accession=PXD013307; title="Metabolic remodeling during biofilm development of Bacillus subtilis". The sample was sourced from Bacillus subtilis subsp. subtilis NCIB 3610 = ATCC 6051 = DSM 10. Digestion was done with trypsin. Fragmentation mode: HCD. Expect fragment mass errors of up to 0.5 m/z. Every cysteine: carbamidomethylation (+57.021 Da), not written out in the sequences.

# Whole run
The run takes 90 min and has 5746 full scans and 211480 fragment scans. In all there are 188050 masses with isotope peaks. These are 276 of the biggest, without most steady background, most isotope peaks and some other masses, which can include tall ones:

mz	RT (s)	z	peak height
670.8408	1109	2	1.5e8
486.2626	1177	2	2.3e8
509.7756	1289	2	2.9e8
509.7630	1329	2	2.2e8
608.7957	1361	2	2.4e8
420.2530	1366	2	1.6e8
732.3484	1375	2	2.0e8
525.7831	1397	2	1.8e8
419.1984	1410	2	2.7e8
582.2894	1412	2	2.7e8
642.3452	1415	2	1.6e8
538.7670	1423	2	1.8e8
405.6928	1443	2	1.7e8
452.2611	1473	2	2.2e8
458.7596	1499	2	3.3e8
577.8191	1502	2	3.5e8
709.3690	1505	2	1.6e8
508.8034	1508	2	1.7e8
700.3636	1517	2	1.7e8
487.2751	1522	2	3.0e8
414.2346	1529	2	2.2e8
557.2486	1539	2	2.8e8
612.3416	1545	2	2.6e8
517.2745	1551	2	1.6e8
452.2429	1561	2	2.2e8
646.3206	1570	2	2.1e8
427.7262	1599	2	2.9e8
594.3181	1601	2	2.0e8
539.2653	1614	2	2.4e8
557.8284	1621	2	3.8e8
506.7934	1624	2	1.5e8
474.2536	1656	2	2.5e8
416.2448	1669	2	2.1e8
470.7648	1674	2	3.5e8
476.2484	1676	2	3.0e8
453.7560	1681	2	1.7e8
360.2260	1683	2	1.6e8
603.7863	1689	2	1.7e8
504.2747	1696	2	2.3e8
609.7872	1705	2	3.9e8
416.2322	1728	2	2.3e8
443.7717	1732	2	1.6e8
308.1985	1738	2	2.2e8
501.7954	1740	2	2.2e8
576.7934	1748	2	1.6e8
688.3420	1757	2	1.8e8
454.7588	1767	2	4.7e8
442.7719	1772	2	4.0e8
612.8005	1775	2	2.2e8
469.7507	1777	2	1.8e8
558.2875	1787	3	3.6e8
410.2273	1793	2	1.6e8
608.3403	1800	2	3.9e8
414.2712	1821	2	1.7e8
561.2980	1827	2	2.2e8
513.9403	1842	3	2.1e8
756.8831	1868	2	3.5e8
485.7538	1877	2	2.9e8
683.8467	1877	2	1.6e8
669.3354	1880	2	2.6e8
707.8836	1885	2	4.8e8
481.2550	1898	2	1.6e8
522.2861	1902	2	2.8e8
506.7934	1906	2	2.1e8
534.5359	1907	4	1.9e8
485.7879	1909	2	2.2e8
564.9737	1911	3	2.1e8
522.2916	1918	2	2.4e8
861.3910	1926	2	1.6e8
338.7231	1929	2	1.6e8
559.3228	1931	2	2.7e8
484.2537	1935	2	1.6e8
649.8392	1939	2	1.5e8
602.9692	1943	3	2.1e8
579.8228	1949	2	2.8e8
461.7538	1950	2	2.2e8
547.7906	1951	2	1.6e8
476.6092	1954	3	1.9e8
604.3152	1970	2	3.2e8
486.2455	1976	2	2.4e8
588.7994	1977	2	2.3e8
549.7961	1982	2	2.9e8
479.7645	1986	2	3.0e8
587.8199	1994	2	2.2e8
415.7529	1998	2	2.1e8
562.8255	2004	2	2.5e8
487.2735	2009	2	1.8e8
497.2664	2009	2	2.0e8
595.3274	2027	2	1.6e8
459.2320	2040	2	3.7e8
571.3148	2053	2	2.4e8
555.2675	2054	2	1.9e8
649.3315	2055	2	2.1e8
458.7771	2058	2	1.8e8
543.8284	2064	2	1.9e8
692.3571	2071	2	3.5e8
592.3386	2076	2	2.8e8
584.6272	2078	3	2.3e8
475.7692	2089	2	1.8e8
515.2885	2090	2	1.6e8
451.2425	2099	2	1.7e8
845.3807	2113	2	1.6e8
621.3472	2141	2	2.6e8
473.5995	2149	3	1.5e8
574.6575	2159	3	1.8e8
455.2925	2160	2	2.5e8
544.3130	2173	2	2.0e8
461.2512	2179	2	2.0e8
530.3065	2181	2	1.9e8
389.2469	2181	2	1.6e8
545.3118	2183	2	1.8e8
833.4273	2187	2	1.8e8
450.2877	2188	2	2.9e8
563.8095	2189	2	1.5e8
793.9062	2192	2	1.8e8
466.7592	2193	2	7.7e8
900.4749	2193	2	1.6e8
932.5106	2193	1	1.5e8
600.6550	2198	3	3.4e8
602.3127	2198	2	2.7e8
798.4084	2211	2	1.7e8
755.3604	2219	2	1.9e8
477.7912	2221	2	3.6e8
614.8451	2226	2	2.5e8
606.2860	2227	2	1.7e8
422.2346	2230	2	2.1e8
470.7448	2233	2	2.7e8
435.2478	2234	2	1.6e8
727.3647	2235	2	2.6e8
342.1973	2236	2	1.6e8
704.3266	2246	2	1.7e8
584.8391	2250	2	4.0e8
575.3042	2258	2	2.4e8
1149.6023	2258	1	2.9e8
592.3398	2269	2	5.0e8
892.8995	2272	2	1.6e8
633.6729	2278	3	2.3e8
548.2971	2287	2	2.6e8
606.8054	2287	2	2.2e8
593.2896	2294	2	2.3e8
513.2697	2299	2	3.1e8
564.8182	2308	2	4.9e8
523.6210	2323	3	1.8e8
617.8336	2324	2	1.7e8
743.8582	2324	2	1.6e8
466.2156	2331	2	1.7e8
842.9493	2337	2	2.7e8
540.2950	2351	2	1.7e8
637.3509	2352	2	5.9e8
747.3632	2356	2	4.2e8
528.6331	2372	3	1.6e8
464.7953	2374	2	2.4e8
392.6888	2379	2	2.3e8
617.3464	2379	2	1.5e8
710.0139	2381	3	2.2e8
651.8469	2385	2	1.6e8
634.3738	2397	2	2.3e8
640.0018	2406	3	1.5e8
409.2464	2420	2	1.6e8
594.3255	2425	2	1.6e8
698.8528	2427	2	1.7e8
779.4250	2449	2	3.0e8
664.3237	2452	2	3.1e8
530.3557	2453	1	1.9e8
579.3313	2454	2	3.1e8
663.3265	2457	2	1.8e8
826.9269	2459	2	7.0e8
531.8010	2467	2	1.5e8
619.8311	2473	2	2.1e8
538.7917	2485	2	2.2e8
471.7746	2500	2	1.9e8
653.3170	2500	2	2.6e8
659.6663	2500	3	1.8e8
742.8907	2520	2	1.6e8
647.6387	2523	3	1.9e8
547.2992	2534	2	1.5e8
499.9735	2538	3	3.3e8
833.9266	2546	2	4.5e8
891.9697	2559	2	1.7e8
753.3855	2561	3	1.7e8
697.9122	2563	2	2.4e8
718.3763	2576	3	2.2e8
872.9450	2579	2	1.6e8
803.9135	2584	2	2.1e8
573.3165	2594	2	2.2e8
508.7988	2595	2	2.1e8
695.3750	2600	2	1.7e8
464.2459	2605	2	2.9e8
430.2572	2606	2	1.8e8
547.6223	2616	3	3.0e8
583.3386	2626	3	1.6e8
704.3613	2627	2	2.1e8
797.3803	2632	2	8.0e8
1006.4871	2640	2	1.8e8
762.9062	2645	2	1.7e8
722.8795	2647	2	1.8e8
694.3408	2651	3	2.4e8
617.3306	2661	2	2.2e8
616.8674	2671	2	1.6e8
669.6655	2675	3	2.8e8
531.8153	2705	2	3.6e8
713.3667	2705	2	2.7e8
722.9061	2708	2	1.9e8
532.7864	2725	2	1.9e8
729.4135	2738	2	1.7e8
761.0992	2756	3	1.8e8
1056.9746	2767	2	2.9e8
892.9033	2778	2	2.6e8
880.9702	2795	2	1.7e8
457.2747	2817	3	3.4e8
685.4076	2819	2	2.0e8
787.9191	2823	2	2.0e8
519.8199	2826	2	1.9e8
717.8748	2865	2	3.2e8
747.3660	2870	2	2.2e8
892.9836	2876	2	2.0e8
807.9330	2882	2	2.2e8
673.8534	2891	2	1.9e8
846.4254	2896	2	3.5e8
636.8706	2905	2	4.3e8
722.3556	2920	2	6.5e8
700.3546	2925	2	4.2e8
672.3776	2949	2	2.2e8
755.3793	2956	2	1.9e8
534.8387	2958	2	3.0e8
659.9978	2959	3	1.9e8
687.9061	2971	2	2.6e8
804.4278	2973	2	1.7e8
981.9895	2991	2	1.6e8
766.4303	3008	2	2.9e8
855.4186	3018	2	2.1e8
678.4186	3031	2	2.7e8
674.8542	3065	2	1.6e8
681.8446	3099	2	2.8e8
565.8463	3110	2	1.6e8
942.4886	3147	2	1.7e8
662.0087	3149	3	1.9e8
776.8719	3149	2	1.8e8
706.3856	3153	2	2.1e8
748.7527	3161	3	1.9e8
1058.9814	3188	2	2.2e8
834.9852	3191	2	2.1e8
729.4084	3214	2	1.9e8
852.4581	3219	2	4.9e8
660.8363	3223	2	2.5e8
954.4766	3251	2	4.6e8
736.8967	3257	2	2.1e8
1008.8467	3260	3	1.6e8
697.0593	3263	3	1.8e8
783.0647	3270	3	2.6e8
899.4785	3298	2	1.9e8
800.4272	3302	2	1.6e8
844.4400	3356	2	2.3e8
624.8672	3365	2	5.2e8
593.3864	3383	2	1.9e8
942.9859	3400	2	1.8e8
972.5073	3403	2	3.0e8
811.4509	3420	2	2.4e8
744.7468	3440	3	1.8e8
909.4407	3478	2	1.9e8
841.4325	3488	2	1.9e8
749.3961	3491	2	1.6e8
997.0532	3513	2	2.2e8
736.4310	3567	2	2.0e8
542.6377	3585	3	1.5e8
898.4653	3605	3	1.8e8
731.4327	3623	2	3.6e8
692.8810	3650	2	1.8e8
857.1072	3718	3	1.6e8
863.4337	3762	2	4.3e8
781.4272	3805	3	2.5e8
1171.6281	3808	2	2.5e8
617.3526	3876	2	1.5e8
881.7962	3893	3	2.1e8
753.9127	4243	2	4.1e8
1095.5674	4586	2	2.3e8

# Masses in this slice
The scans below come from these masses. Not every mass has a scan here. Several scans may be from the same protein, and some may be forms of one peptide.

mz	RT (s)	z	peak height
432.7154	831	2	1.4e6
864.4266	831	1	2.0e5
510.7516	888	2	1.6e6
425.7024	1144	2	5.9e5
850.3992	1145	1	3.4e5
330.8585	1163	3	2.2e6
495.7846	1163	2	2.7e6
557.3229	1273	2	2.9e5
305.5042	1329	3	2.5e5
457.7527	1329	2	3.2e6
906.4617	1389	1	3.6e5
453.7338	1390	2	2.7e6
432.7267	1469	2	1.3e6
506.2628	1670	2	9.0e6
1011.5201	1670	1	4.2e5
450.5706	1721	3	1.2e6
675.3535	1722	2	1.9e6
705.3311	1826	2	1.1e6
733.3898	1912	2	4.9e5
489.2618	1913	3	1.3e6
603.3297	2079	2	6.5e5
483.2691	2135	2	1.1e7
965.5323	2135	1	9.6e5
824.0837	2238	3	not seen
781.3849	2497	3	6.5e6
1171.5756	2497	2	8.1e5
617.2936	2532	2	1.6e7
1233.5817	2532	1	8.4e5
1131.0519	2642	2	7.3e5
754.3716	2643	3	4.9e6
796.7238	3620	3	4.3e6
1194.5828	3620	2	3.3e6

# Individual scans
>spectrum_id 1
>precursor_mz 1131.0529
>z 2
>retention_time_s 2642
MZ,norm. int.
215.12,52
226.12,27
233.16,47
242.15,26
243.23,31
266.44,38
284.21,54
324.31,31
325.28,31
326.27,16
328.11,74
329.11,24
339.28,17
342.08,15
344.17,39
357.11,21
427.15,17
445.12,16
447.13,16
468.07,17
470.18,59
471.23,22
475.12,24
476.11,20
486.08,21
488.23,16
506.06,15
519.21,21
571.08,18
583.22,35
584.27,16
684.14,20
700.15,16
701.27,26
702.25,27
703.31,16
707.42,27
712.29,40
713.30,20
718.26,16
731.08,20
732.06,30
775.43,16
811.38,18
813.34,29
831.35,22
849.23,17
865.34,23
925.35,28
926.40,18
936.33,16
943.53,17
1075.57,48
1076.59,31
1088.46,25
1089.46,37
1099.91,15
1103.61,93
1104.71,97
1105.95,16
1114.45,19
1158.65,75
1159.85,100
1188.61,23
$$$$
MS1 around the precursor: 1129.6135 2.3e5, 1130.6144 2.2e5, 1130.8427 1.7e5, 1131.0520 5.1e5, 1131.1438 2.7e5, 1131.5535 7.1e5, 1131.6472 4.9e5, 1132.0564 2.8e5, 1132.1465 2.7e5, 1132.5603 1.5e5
Explained peaks: y2 +HK (284.21), y3 +W (470.18), y4 +I (583.22), y5 +E (712.29), y6 +V (811.38), y7 +N (925.35), y8 +Y (1088.46), b2 +MT (233.16), b4 +IE (475.12), b8 (849.23), b2-H2O (215.12), b3-H2O (328.11), b7-H2O (702.25), b8-H2O (831.35), a4 (447.13), y3 M+1 (471.23), y4 M+1 (584.27), b7-H2O M+1 (703.31), y5 M+1 (713.30), y7 M+1 (926.40)
Top candidate: MTIETGSEPQVYNVEIWHK, probability 0.99

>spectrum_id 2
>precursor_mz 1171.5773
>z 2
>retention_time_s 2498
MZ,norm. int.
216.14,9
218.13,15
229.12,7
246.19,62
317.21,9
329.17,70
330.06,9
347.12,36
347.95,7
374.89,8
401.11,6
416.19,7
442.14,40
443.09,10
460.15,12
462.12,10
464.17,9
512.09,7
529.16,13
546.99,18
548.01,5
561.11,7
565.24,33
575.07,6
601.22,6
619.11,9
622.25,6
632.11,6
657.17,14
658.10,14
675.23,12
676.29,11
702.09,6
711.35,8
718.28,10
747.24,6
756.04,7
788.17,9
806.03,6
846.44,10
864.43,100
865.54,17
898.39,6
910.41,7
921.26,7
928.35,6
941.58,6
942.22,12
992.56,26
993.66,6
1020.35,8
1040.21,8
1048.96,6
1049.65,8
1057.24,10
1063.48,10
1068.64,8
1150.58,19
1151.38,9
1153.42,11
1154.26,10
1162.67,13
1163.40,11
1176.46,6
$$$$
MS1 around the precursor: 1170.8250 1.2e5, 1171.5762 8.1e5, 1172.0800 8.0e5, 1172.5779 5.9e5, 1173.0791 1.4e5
Explained peaks: y2 +VK (246.19), y3 +A (317.21), y4 +F (464.17), y5 +T (565.24), y8 +PSD (864.43), y9 +K (992.56), y11 +SA (1150.58), y14^2+ +VAT (711.35), y17^2+ +QMD (898.39), y18^2+ +S (942.22), b3 +NMT (347.12), b4 +L (460.15), b6 +SQ (675.23), b8 +MD (921.26), b9 +V (1020.35), y8-H2O (846.44), b3-H2O (329.17), b4-H2O (442.14), b5-H2O (529.16), a2 (218.13), y10 or a10 (1063.48), precursor-H2O^2+ (1162.67), y8 M+1 (865.54), y9 M+1 (993.66)
Top candidate: NMTLSQMDVATSAKPSDTFAVK, probability 0.98

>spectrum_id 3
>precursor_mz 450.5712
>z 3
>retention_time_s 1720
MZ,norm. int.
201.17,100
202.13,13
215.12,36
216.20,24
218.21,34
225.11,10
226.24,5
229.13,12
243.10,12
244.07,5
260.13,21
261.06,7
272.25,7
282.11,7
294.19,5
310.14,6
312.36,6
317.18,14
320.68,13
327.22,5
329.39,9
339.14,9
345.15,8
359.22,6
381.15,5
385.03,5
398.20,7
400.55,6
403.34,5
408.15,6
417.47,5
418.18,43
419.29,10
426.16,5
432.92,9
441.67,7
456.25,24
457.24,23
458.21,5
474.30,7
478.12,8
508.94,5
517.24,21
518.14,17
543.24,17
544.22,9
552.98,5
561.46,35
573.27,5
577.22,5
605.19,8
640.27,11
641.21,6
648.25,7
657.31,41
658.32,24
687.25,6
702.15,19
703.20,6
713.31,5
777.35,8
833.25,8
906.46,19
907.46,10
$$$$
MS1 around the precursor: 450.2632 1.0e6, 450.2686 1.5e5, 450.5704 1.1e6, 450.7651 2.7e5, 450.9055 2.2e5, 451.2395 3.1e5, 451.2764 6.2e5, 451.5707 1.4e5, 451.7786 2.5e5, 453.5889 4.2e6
Explained peaks: y2 +AK (218.21), y3 +V (317.18), y4 +T (418.18), y6 +MV (648.25), y7 +E (777.35), y8 +E (906.46), y10^2+ +SK (561.46), b2 +DL (229.13), b5 +SKE (573.27), b6 +E (702.15), b7 +M (833.25), b4-H2O (426.16), a2 (201.17), y5 or b9^2+ (517.24), y4 M+1 (419.29), b6 M+1 (703.20), y8 M+1 (907.46)
Top candidate: DLSKEEMVTVAK, probability 0.99

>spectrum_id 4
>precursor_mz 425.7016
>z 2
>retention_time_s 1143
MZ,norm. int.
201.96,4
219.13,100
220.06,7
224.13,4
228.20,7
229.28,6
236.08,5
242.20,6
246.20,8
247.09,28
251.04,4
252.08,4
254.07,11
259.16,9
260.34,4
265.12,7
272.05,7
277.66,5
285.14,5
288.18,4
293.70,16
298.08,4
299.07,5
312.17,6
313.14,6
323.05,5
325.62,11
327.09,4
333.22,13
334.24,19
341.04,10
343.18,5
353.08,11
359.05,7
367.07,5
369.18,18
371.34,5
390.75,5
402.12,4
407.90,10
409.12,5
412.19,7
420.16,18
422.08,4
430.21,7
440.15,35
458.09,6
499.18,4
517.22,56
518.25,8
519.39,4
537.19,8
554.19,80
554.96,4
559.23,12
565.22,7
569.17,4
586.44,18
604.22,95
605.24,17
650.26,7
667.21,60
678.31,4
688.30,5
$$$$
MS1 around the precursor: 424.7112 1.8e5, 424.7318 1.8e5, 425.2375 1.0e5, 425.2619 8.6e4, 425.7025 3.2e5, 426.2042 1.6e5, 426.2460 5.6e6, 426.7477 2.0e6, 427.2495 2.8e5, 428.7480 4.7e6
Explained peaks: y2 +VK (246.20), y3 +S (333.22), y4 +S (420.16), y5 +P (517.22), y5^2+ (259.16), y6 +S (604.22), b2 +DM (247.09), b3 +S (334.24), b6 +PSS (605.24), y2-H2O (228.20), y6-H2O^2+ (293.70), a2 (219.13)
Top candidate: DMSPSSVK, probability 0.99

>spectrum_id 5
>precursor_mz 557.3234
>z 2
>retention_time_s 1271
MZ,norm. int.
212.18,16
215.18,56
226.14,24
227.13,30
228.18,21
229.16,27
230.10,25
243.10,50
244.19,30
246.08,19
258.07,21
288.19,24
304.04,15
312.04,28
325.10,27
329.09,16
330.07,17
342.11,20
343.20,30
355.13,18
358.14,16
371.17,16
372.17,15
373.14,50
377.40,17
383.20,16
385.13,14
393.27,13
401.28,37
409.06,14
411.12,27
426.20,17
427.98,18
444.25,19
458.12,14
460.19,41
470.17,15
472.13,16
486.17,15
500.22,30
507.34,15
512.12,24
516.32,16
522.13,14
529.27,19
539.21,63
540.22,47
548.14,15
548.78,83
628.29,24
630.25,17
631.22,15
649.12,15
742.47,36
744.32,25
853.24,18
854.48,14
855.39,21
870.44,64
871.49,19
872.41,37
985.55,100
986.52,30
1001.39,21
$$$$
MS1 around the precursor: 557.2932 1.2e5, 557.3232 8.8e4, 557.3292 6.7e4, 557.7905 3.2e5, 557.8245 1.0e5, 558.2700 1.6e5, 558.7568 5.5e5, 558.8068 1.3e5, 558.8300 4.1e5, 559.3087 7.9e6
Explained peaks: y2 +LR (288.19), y3 +I (401.28), y4 +V (500.22), y5 +Q (628.29), y6 +N (742.47), y7 +Q (870.44), y8 +D (985.55), b3 +KDQ (372.17), b4 +N (486.17), b2-H2O (226.14), b2-NH3 (227.13), b3-NH3 (355.13), precursor-H2O^2+ (548.78), y7 M+1 (871.49), y8 M+1 (986.52)
Top candidate: KDQNQVILR, probability 0.99

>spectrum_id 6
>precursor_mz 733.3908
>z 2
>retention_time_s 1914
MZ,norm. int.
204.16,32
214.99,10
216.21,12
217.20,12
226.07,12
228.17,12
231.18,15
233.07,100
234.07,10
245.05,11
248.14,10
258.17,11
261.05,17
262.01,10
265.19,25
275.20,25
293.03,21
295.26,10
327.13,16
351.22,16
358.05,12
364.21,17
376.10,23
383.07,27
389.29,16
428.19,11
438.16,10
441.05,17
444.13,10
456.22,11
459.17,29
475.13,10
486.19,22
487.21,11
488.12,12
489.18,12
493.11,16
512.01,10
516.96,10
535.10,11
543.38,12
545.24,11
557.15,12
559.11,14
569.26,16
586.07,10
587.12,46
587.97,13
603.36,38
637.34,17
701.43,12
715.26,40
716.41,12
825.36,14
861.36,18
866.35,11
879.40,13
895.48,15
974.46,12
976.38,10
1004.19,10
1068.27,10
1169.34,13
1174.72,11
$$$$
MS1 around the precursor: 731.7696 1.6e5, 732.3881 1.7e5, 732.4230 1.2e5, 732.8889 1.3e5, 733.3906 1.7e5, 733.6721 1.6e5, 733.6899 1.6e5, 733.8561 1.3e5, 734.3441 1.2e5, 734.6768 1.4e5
Explained peaks: y2 +KK (275.20), y3 +N (389.29), y5 +TF (637.34), y7 +EI (879.40), y10^2+ +PTQ (603.36), b2 +M(+15.99)L (261.05), b3 +P (358.05), b4 +T (459.17), b5 +Q (587.12), y2-NH3 (258.17), b5-H2O (569.26), a2 (233.07), b5 M+1 (587.97)
Top candidate: M(+15.99)LPTQEITFNKK, probability 0.99

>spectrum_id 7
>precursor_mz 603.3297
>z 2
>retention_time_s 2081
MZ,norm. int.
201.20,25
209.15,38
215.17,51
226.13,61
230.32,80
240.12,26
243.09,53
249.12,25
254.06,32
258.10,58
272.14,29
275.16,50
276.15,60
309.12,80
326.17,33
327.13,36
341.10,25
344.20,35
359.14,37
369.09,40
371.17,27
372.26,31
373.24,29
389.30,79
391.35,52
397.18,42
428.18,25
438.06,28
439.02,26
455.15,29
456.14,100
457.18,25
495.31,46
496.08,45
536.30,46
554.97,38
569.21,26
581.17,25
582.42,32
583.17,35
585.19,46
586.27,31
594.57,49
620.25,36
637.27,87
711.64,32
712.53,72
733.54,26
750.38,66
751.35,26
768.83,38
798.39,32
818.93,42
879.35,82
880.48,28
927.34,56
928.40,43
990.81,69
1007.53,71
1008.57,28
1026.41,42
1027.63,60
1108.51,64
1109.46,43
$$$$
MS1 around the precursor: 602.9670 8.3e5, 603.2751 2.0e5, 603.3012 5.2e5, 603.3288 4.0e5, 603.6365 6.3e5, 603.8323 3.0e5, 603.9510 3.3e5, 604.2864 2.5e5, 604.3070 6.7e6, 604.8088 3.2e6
Relative to scan 6, the neutral mass is about 260.12 Da lighter. The peaks in common include that scan's y2, y3, y5 and y7. Moved by the same mass: scan 6's b5 to 327.13 (b3 here).
Explained peaks: y2 +KK (275.16), y3 +N (389.30), y4 +F (536.30), y5 +T (637.27), y6 +I (750.38), y7 +E (879.35), y8 +Q (1007.53), y9 +T (1108.51), y9^2+ (554.97), b3 +PTQ (327.13), b4 +E (456.14), b5 +I (569.21), y3-H2O (371.17), b3-H2O (309.12), b4-H2O (438.06), a4 (428.18), precursor-H2O^2+ (594.57), b4 M+1 (457.18), y6 M+1 (751.35), y7 M+1 (880.48), y8 M+1 (1008.57), y9 M+1 (1109.46)
Top candidate: PTQEITFNKK, probability 0.99

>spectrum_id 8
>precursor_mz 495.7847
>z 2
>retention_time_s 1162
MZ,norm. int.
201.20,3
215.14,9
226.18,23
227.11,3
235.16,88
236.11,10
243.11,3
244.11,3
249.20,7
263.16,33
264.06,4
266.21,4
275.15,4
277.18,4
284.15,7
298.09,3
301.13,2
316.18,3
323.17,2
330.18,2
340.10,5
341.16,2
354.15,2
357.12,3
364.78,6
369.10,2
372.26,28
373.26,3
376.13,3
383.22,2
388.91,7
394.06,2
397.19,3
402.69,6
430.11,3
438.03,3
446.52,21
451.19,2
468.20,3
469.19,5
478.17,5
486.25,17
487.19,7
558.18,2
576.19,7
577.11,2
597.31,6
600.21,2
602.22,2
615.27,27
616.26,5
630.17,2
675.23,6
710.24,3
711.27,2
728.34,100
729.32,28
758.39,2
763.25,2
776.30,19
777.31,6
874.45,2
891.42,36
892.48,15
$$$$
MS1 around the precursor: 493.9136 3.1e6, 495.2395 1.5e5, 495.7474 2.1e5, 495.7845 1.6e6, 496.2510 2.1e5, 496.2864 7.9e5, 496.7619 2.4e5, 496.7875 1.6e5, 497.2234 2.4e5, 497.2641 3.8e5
Explained peaks: y2 +KK (275.15), y3 +P (372.26), y4 +N (486.25), y5 +E (615.27), y6 +L (728.34), y7 +Y (891.42), y7^2+ (446.52), b2 +VY (263.16), b3 +L (376.13), y3-H2O (354.15), y4-H2O (468.20), y4-NH3 (469.19), y5-H2O (597.31), b5-NH3 (602.22), a2 (235.16), y3 M+1 (373.26), y5 M+1 (616.26), y6 M+1 (729.32), y7 M+1 (892.48)
Top candidate: VYLENPKK, probability 0.99

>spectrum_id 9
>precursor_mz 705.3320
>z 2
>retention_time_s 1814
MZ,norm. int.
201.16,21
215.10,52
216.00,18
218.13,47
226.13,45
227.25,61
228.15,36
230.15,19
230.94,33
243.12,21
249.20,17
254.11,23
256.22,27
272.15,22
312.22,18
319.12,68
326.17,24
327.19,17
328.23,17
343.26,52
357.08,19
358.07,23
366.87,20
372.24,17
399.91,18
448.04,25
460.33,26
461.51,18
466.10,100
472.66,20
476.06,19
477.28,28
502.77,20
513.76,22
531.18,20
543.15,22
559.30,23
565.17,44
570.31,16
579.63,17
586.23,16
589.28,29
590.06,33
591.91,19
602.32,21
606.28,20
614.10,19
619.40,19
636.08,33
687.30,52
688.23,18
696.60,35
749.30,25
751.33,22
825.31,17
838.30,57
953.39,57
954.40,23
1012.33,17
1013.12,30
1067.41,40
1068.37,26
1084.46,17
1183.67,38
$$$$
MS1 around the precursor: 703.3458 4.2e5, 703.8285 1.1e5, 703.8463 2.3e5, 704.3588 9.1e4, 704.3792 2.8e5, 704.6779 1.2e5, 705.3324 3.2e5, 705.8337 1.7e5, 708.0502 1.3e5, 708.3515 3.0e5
Explained peaks: y2 +AK (218.13), y3 +T (319.12), y4 +F (466.10), y5 +V (565.17), y6 +A (636.08), y7 +D (751.33), y8 +S (838.30), y9 +D (953.39), y9^2+ (477.28), y10 +N (1067.41), b2 +DV (215.10), b3 +Q (343.26), b3-NH3 (326.17), precursor-H2O^2+ (696.60), y9 M+1 (954.40), y10 M+1 (1068.37)
Top candidate: DVQNDSDAVFTAK, probability 0.99

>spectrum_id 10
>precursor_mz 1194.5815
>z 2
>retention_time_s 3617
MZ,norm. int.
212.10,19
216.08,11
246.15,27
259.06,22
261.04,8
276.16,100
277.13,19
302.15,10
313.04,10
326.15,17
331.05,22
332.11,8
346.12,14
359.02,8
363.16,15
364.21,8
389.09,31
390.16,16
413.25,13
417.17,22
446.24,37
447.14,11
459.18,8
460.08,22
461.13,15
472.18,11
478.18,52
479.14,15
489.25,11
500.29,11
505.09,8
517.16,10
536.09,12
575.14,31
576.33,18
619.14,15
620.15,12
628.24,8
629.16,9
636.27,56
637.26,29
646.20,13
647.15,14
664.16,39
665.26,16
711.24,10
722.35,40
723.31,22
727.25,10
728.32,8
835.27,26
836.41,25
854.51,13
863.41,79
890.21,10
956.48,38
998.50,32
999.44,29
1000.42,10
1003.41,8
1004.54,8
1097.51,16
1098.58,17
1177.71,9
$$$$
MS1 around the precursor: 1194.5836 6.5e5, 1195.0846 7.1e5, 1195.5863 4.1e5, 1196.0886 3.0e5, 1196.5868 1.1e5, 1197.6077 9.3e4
Explained peaks: y2 +VK (246.15), y4 +SL (446.24), y5 +E (575.14), y6 +F (722.35), y8 +YL (998.50), y9 +V (1097.51), y15^2+ (863.41), y16^2+ +W (956.48), b2 +FQ (276.16), b3 +S (363.16), b4 +D (478.18), b5 +W (664.16), b2-NH3 (259.06), b3-NH3 (346.12), b4-H2O (460.08), b5-H2O (646.20), b5-NH3 (647.15), a5 (636.27), y4 M+1 (447.14), b4 M+1 (479.14), b5 M+1 (665.26), y6 M+1 (723.31)
Top candidate: FQSDWPNNSSQVYLFESLVK, probability 0.99

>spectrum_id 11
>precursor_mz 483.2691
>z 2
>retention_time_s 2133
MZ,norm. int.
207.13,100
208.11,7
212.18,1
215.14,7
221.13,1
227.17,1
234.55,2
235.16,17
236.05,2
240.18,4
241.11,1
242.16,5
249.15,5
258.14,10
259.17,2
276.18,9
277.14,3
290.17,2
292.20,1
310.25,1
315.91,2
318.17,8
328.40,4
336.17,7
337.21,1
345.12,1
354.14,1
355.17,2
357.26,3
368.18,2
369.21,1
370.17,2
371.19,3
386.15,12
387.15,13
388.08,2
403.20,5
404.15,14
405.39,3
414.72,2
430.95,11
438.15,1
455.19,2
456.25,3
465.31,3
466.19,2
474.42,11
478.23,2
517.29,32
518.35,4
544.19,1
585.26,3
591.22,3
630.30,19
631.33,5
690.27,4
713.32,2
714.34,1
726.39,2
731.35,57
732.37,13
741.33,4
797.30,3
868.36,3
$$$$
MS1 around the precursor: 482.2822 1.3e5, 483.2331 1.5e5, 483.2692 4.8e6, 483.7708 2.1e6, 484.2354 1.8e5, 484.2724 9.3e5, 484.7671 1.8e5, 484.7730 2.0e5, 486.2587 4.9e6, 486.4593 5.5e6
Explained peaks: y2 +EK (276.18), y3 +Q (404.15), y4 +I (517.29), y5 +L (630.30), y6 +T (731.35), b2 +SF (235.16), b3 +T (336.17), b6 +LIQ (690.27), y2-H2O (258.14), y3-H2O (386.15), y3-NH3 (387.15), y7-H2O^2+ (430.95), b3-H2O (318.17), a2 (207.13), precursor-H2O^2+ (474.42), y3-NH3 M+1 (388.08), y4 M+1 (518.35), y5 M+1 (631.33), y6 M+1 (732.37)
Top candidate: SFTLIQEK, probability 0.99

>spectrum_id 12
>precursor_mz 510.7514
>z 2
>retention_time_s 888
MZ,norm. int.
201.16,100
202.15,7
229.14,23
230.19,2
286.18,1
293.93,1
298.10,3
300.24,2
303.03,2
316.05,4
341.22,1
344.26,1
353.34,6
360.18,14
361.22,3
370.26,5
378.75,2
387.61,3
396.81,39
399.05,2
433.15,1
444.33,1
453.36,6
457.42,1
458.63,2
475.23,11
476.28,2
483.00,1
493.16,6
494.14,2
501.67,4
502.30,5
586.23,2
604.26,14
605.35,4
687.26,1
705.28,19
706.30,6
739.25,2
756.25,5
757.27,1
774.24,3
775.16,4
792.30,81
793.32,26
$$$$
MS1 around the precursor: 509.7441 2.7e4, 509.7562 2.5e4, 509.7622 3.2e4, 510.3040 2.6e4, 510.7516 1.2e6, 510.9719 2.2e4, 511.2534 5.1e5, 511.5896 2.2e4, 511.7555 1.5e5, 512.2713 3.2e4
Explained peaks: y3 +GKR (360.18), y4 +D (475.23), y5 +E (604.26), y6 +T (705.28), y6^2+ (353.34), y7 +S (792.30), y7^2+ (396.81), y8^2+ +I (453.36), b2 +DI (229.14), b3 +S (316.05), y7-H2O (774.24), y7-H2O^2+ (387.61), b3-H2O (298.10), a2 (201.16), precursor-H2O^2+ (501.67), y3 M+1 (361.22), y4 M+1 (476.28), y5 M+1 (605.35), y6 M+1 (706.30), y7 M+1 (793.32)
Top candidate: DISTEDGKR, probability 0.99

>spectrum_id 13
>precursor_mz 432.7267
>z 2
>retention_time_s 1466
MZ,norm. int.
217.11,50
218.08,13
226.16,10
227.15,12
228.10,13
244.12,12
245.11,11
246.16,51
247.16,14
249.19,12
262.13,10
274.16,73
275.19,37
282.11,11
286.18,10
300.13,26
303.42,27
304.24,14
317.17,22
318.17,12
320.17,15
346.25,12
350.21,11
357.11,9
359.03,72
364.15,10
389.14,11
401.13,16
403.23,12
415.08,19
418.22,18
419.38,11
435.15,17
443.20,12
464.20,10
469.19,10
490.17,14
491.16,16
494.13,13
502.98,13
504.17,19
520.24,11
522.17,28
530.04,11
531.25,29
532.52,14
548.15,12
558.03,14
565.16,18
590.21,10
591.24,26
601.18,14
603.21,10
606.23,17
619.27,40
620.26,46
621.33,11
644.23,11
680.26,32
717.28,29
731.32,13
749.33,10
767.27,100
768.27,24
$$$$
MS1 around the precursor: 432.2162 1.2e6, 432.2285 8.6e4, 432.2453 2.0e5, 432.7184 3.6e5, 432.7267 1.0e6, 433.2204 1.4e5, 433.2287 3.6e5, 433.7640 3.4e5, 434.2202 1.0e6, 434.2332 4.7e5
Relative to scan 2, the neutral mass is about 1477.70 Da lighter. Shared peaks include scan 2's y2, y3 and y4.
Explained peaks: y2 +VK (246.16), y3 +A (317.17), y4 +F (464.20), y6 +DT (680.26), y7 +S (767.27), b3 +PSD (300.13), b4 +T (401.13), b5 +F (548.15), b6 +A (619.27), y2-H2O (228.10), y7-H2O (749.33), b3-H2O (282.11), b6-H2O (601.18), y7 M+1 (768.27)
Top candidate: PSDTFAVK, probability 0.99

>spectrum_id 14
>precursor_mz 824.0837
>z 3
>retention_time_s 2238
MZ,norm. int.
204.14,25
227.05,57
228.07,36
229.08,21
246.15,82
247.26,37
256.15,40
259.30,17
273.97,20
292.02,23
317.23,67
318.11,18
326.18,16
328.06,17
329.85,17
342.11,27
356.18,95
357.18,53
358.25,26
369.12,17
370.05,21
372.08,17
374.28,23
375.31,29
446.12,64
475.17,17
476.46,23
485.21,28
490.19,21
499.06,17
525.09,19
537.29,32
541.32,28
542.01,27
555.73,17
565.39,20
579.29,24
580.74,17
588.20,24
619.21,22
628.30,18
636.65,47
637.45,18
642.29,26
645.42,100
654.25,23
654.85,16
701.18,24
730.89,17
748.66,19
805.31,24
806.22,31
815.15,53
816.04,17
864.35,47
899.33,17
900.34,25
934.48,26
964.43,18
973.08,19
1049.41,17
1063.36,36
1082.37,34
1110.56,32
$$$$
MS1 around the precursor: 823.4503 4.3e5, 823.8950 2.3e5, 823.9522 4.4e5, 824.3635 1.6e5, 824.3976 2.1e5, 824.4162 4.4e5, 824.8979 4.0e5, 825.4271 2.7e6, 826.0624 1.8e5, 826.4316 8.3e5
Relative to scan 2, this peptide measures about 128.09 Da heavier. Shared peaks include that scan's y2, y3, y5 and y8. Shifted by that mass: that scan's b3 to 475.17 (b4 here), b4 to 588.20 (b5 here), b8 to 1049.41 (b9 here).
Explained peaks: y2 +VK (246.15), y3 +A (317.23), y5 +TF (565.39), y8 +PSD (864.35), y10 +AK (1063.36), b3 +KNM (374.28), b4 +T (475.17), b5 +L (588.20), b8 +SQM (934.48), b9 +D (1049.41), y4-H2O (446.12), b3-H2O (356.18), b14-H2O^2+ (730.89)
Top candidate: KNMTLSQMDVATSAKPSDTFAVK, probability 0.90

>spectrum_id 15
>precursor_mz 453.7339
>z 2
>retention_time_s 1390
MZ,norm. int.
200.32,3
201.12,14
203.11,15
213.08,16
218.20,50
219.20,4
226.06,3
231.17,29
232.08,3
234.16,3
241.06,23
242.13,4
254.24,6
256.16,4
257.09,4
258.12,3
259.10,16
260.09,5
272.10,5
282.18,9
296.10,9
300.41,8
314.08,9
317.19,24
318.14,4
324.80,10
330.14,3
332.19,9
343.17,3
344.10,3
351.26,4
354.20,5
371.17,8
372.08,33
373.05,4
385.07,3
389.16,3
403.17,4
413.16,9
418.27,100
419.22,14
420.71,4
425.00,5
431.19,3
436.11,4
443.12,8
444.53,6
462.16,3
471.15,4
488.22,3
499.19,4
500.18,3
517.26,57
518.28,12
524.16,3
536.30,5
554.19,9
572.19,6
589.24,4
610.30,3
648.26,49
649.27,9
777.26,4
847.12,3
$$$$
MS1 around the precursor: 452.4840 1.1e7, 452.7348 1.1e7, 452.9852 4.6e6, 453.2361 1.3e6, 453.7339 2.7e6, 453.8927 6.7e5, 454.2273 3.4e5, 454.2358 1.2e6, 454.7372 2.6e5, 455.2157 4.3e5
Against scan 3, the neutral mass is about 443.24 Da lighter. Recurring here: that scan's y2, y3, y4 and y6. Shifted by that mass: scan 3's b6 to 259.10 (b2 here).
Explained peaks: y2 +AK (218.20), y3 +V (317.19), y4 +T (418.27), y5 +V (517.26), y6 +M (648.26), y6^2+ (324.80), b2 +EE (259.10), y2-NH3 (201.12), b2-H2O (241.06), b3-H2O (372.08), b4-H2O (471.15), b5-H2O (572.19), a2 (231.17), b3-H2O M+1 (373.05), y4 M+1 (419.22), y5 M+1 (518.28), y6 M+1 (649.27)
Top candidate: EEMVTVAK, probability 0.99

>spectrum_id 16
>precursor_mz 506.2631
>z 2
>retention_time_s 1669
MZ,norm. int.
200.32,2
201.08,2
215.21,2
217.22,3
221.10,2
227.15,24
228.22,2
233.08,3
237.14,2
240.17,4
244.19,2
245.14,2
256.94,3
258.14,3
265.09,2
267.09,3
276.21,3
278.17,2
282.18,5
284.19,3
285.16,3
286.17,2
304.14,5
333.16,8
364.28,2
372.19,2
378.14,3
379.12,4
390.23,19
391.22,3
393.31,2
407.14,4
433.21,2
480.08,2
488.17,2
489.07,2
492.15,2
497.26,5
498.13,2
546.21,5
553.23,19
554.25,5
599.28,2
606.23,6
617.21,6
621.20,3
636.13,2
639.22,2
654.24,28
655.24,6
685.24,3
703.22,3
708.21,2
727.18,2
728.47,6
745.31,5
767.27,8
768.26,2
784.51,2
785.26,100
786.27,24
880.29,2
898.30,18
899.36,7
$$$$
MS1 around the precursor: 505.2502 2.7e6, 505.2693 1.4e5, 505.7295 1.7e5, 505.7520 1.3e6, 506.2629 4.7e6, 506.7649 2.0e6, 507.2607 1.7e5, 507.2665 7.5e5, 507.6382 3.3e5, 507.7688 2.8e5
Explained peaks: y2 +EK (276.21), y3 +G (333.16), y4 +G (390.23), y5 +Y (553.23), y6 +T (654.24), y7 +M (785.26), y8 +I (898.30), b2 +II (227.15), y7-H2O (767.27), precursor-H2O^2+ (497.26), y4 M+1 (391.22), y5 M+1 (554.25), y6 M+1 (655.24), y7 M+1 (786.27), y8 M+1 (899.36)
Top candidate: IIMTYGGEK, probability 0.99

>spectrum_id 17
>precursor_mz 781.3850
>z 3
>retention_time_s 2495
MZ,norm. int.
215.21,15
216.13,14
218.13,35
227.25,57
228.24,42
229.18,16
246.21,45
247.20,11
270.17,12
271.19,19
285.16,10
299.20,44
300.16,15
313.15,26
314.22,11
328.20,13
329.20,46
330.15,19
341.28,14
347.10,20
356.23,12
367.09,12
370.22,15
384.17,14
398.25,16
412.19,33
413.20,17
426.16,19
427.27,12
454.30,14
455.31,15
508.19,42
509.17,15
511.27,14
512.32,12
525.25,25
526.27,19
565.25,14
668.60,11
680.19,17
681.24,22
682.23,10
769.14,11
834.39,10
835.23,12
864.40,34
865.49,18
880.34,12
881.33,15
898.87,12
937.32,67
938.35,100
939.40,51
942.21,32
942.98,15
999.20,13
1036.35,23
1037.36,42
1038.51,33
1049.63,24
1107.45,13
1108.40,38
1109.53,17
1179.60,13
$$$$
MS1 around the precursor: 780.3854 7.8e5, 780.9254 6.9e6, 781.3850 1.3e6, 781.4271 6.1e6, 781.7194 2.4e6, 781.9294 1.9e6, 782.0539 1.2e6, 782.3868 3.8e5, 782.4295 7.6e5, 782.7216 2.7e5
The same neutral mass as scan 2, at another charge and at about the same time. Shared peaks include that scan's b3, y2, y5, y8, y17^2+ and y18^2+.
Explained peaks: y2 +VK (246.21), y5 +TFA (565.25), y6 +D (680.19), y8 +PS (864.40), y15^2+ (769.14), y16^2+ +M (834.39), y17^2+ +Q (898.87), y18^2+ +S (942.21), b3 +NMT (347.10), y3-H2O (299.20), a2 (218.13), y7^2+ or y11^3+ (384.17), y8 M+1 (865.49)
Top candidate: NMTLSQMDVATSAKPSDTFAVK, probability 0.90

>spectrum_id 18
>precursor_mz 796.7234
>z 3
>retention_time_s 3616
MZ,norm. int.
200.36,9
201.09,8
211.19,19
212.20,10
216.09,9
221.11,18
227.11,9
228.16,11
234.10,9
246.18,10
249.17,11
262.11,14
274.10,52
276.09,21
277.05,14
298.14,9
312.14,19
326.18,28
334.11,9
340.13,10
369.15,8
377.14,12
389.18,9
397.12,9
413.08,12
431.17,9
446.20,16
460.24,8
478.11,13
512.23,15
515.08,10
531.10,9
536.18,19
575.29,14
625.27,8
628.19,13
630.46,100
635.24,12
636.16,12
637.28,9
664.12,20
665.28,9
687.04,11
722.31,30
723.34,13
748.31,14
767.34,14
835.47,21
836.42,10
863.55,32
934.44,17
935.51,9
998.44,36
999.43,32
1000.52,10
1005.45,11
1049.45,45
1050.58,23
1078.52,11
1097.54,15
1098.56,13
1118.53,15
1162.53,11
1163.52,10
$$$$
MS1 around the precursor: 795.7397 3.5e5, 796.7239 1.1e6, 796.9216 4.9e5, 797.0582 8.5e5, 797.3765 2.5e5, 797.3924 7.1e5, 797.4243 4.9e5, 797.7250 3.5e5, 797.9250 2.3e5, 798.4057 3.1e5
Same neutral mass as scan 10, in a different charge state and at about the same time. The peaks in common include that scan's b4, b5, y2, y4, y5, y6, y8 and y9.
Explained peaks: y2 +VK (246.18), y4 +SL (446.20), y5 +E (575.29), y6 +F (722.31), y7 +L (835.47), y8 +Y (998.44), y9 +V (1097.54), b2 +FQ (276.09), b4 +SD (478.11), b5 +W (664.12), a5 (636.16), b5 M+1 (665.28), y6 M+1 (723.34), y7 M+1 (836.42), y9 M+1 (1098.56)
Top candidate: FQSDWPNNSSQVYLFESLVK, probability 0.99

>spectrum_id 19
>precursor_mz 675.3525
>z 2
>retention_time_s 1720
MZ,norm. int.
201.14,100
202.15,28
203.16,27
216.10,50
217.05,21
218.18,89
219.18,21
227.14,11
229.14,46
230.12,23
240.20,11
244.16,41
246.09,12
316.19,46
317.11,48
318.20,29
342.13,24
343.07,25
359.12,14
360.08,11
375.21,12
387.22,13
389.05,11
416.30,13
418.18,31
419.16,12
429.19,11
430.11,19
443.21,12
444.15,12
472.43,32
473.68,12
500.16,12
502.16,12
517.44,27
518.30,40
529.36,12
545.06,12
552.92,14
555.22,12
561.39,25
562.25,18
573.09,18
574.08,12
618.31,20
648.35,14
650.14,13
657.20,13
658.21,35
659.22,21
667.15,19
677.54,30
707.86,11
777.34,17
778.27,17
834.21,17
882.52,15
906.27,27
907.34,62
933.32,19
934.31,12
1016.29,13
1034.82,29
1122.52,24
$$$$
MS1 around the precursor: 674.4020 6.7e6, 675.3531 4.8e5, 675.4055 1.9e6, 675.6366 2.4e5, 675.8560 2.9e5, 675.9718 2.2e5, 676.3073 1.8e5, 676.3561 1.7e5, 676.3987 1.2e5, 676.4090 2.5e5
The same neutral mass as scan 3, in a different charge state and at about the same time. Recurring here: scan 3's b2, y2, y3, y4, y6, y7 and y10^2+.
Explained peaks: y2 +AK (218.18), y3 +V (317.11), y4 +T (418.18), y5 +V (517.44), y6 +M (648.35), y7 +E (777.34), y10^2+ +SKE (561.39), b2 +DL (229.14), b3 +S (316.19), b5-H2O (555.22), a2 (201.14), a4 (416.30), y4 M+1 (419.16)
Top candidate: DLSKEEMVTVAK, probability 0.99

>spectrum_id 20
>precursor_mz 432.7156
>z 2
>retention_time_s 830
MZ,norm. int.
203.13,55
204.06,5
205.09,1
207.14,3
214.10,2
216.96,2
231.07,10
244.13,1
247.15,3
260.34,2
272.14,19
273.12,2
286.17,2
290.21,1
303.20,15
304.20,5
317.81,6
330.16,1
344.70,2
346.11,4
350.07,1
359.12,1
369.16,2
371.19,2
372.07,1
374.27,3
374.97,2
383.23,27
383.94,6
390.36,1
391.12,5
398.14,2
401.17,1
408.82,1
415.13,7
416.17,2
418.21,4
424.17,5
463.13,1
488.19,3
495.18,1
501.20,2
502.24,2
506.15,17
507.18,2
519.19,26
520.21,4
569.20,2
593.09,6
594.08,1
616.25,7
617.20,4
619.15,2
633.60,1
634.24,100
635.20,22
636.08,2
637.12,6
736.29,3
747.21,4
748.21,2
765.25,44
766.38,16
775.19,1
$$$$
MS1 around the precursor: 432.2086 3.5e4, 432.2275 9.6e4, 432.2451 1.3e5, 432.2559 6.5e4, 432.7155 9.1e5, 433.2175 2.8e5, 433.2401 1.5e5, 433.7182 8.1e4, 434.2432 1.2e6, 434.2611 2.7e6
Explained peaks: y2 +RK (303.20), y3 +D (418.21), y4 +T (519.19), y5 +D (634.24), y6 +M (765.25), y6^2+ (383.23), b2 +VM (231.07), b3 +D (346.11), y2-NH3 (286.17), y5-H2O (616.25), y6-H2O (747.21), a2 (203.13), y4 M+1 (520.21), y5 M+1 (635.20), y6-H2O M+1 (748.21), y6 M+1 (766.38)
Top candidate: VMDTDRK, probability 0.99

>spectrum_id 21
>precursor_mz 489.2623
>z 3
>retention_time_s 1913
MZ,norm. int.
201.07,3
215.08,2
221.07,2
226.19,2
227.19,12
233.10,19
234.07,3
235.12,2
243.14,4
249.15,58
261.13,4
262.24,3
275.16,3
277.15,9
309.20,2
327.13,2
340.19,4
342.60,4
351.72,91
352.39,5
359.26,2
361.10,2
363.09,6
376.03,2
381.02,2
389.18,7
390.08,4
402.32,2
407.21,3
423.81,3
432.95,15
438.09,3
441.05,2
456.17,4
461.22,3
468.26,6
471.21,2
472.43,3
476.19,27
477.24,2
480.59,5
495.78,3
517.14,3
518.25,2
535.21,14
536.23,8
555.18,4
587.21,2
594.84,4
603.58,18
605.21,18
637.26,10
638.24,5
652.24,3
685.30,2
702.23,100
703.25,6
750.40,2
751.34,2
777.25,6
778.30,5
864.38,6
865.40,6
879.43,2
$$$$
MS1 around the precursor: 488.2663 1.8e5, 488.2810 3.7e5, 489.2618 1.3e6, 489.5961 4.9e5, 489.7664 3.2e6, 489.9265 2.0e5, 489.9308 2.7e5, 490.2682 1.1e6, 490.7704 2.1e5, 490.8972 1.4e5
The same neutral mass as scan 6, at another charge and at about the same time. Shared peaks include that scan's b2, b5, y2, y3, y5, y7 and y10^2+.
Explained peaks: y2 +KK (275.16), y3 +N (389.18), y5 +TF (637.26), y6 +I (750.40), y7 +E (879.43), y10^2+ +PTQ (603.58), b2 +M(+15.99)L (261.13), b5 +PTQ (587.21), a2 (233.10), y5 M+1 (638.24)
Top candidate: M(+15.99)LPTQEITFNKK, probability 0.90

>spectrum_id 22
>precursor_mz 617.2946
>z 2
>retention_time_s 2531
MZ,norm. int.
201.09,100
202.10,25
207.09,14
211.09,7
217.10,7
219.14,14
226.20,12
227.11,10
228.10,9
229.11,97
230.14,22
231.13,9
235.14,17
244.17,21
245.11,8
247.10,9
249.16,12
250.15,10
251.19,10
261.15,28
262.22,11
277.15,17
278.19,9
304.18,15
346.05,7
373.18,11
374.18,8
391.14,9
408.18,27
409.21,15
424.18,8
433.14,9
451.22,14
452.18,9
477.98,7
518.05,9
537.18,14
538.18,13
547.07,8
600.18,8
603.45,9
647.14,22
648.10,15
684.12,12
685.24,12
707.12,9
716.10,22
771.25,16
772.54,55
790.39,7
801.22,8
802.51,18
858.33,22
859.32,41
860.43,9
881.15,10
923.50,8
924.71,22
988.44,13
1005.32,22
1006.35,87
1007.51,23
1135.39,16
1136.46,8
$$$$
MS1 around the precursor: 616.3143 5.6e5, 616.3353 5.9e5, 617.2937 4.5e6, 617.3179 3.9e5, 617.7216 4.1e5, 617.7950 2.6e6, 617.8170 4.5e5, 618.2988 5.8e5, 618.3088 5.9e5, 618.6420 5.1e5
Explained peaks: y2 +NK (261.15), y3 +F (408.18), y4 +E (537.18), y6 +SF (771.25), y7 +S (858.33), y8 +F (1005.32), b2 +VE (229.11), y3-NH3 (391.14), y8-NH3 (988.44), b2-H2O (211.09), a2 (201.09)
Top candidate: VEFSSFEFNK, probability 0.99

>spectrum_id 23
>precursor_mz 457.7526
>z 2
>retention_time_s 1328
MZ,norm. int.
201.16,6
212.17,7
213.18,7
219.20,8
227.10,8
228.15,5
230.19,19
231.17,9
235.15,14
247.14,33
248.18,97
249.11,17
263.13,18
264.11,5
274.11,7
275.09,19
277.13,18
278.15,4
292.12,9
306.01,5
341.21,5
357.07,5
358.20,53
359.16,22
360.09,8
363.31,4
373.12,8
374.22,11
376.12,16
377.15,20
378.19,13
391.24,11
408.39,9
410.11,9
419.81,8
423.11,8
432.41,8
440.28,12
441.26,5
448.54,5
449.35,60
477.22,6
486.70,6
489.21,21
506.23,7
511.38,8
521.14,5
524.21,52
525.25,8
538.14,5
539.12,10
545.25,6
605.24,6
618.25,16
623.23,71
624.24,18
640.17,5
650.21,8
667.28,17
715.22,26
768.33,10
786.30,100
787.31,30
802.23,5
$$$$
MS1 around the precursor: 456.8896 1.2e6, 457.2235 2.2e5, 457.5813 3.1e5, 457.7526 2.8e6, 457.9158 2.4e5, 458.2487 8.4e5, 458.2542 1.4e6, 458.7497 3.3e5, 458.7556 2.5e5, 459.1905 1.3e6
Explained peaks: y2 +TK (248.18), y3 +E (377.15), y4 +F (524.21), y5 +V (623.23), y6 +Y (786.30), b2 +KY (292.12), b3 +V (391.24), b4 +F (538.14), b5 +E (667.28), b6 +T (768.33), y4-H2O (506.23), y5-H2O (605.24), b2-H2O (274.11), b2-NH3 (275.09), b3-H2O (373.12), b3-NH3 (374.22), b4-NH3 (521.14), b5-NH3 (650.21), a3 (363.31), y4 M+1 (525.25), y5 M+1 (624.24), y6 M+1 (787.31)
Top candidate: KYVFETK, probability 0.99

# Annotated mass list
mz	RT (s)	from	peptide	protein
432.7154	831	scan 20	VMDTDRK	ydcC
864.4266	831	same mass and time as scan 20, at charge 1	VMDTDRK	ydcC
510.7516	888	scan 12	DISTEDGKR	ydcC
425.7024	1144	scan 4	DMSPSSVK	ydcC
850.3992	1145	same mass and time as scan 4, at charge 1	DMSPSSVK	ydcC
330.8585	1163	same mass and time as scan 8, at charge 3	VYLENPKK	ydcC
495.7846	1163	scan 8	VYLENPKK	ydcC
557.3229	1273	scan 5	KDQNQVILR	ydcC
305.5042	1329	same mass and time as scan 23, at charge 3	KYVFETK	ydcC
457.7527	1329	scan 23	KYVFETK	ydcC
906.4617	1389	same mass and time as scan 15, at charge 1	EEMVTVAK	ydcC
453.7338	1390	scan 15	EEMVTVAK	ydcC
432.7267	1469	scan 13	PSDTFAVK	ydcC
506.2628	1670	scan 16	IIMTYGGEK	ydcC
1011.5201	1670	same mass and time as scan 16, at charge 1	IIMTYGGEK	ydcC
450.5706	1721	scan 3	DLSKEEMVTVAK	ydcC
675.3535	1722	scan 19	DLSKEEMVTVAK	ydcC
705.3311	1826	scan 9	DVQNDSDAVFTAK	ydcC
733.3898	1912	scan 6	M(+15.99)LPTQEITFNKK	ydcC
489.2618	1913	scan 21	M(+15.99)LPTQEITFNKK	ydcC
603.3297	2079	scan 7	PTQEITFNKK	ydcC
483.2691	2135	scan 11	SFTLIQEK	ydcC
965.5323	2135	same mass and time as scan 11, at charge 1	SFTLIQEK	ydcC
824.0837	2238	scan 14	KNMTLSQMDVATSAKPSDTFAVK	ydcC
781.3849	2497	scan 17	NMTLSQMDVATSAKPSDTFAVK	ydcC
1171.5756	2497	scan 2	NMTLSQMDVATSAKPSDTFAVK	ydcC
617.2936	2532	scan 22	VEFSSFEFNK	ydcC
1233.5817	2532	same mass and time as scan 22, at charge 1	VEFSSFEFNK	ydcC
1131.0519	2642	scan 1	MTIETGSEPQVYNVEIWHK	ydcC
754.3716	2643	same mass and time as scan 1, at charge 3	MTIETGSEPQVYNVEIWHK	ydcC
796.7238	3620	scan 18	FQSDWPNNSSQVYLFESLVK	ydcC
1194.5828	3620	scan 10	FQSDWPNNSSQVYLFESLVK	ydcC

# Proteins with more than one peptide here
- Scans 1, 2, 3, 4, 5, 6, 7, 8, 9, 10, 11, 12, 13, 14, 15, 16, 17, 18, 19, 20, 21, 22 and 23: 19 peptides of Sporulation protein YdcC (ydcC, P96619). These scans cover residues 52-70, 77-92, 110-142, 145-151, 159-185, 190-199, 210-232, 248-273 and 319-330 of its 338 residues.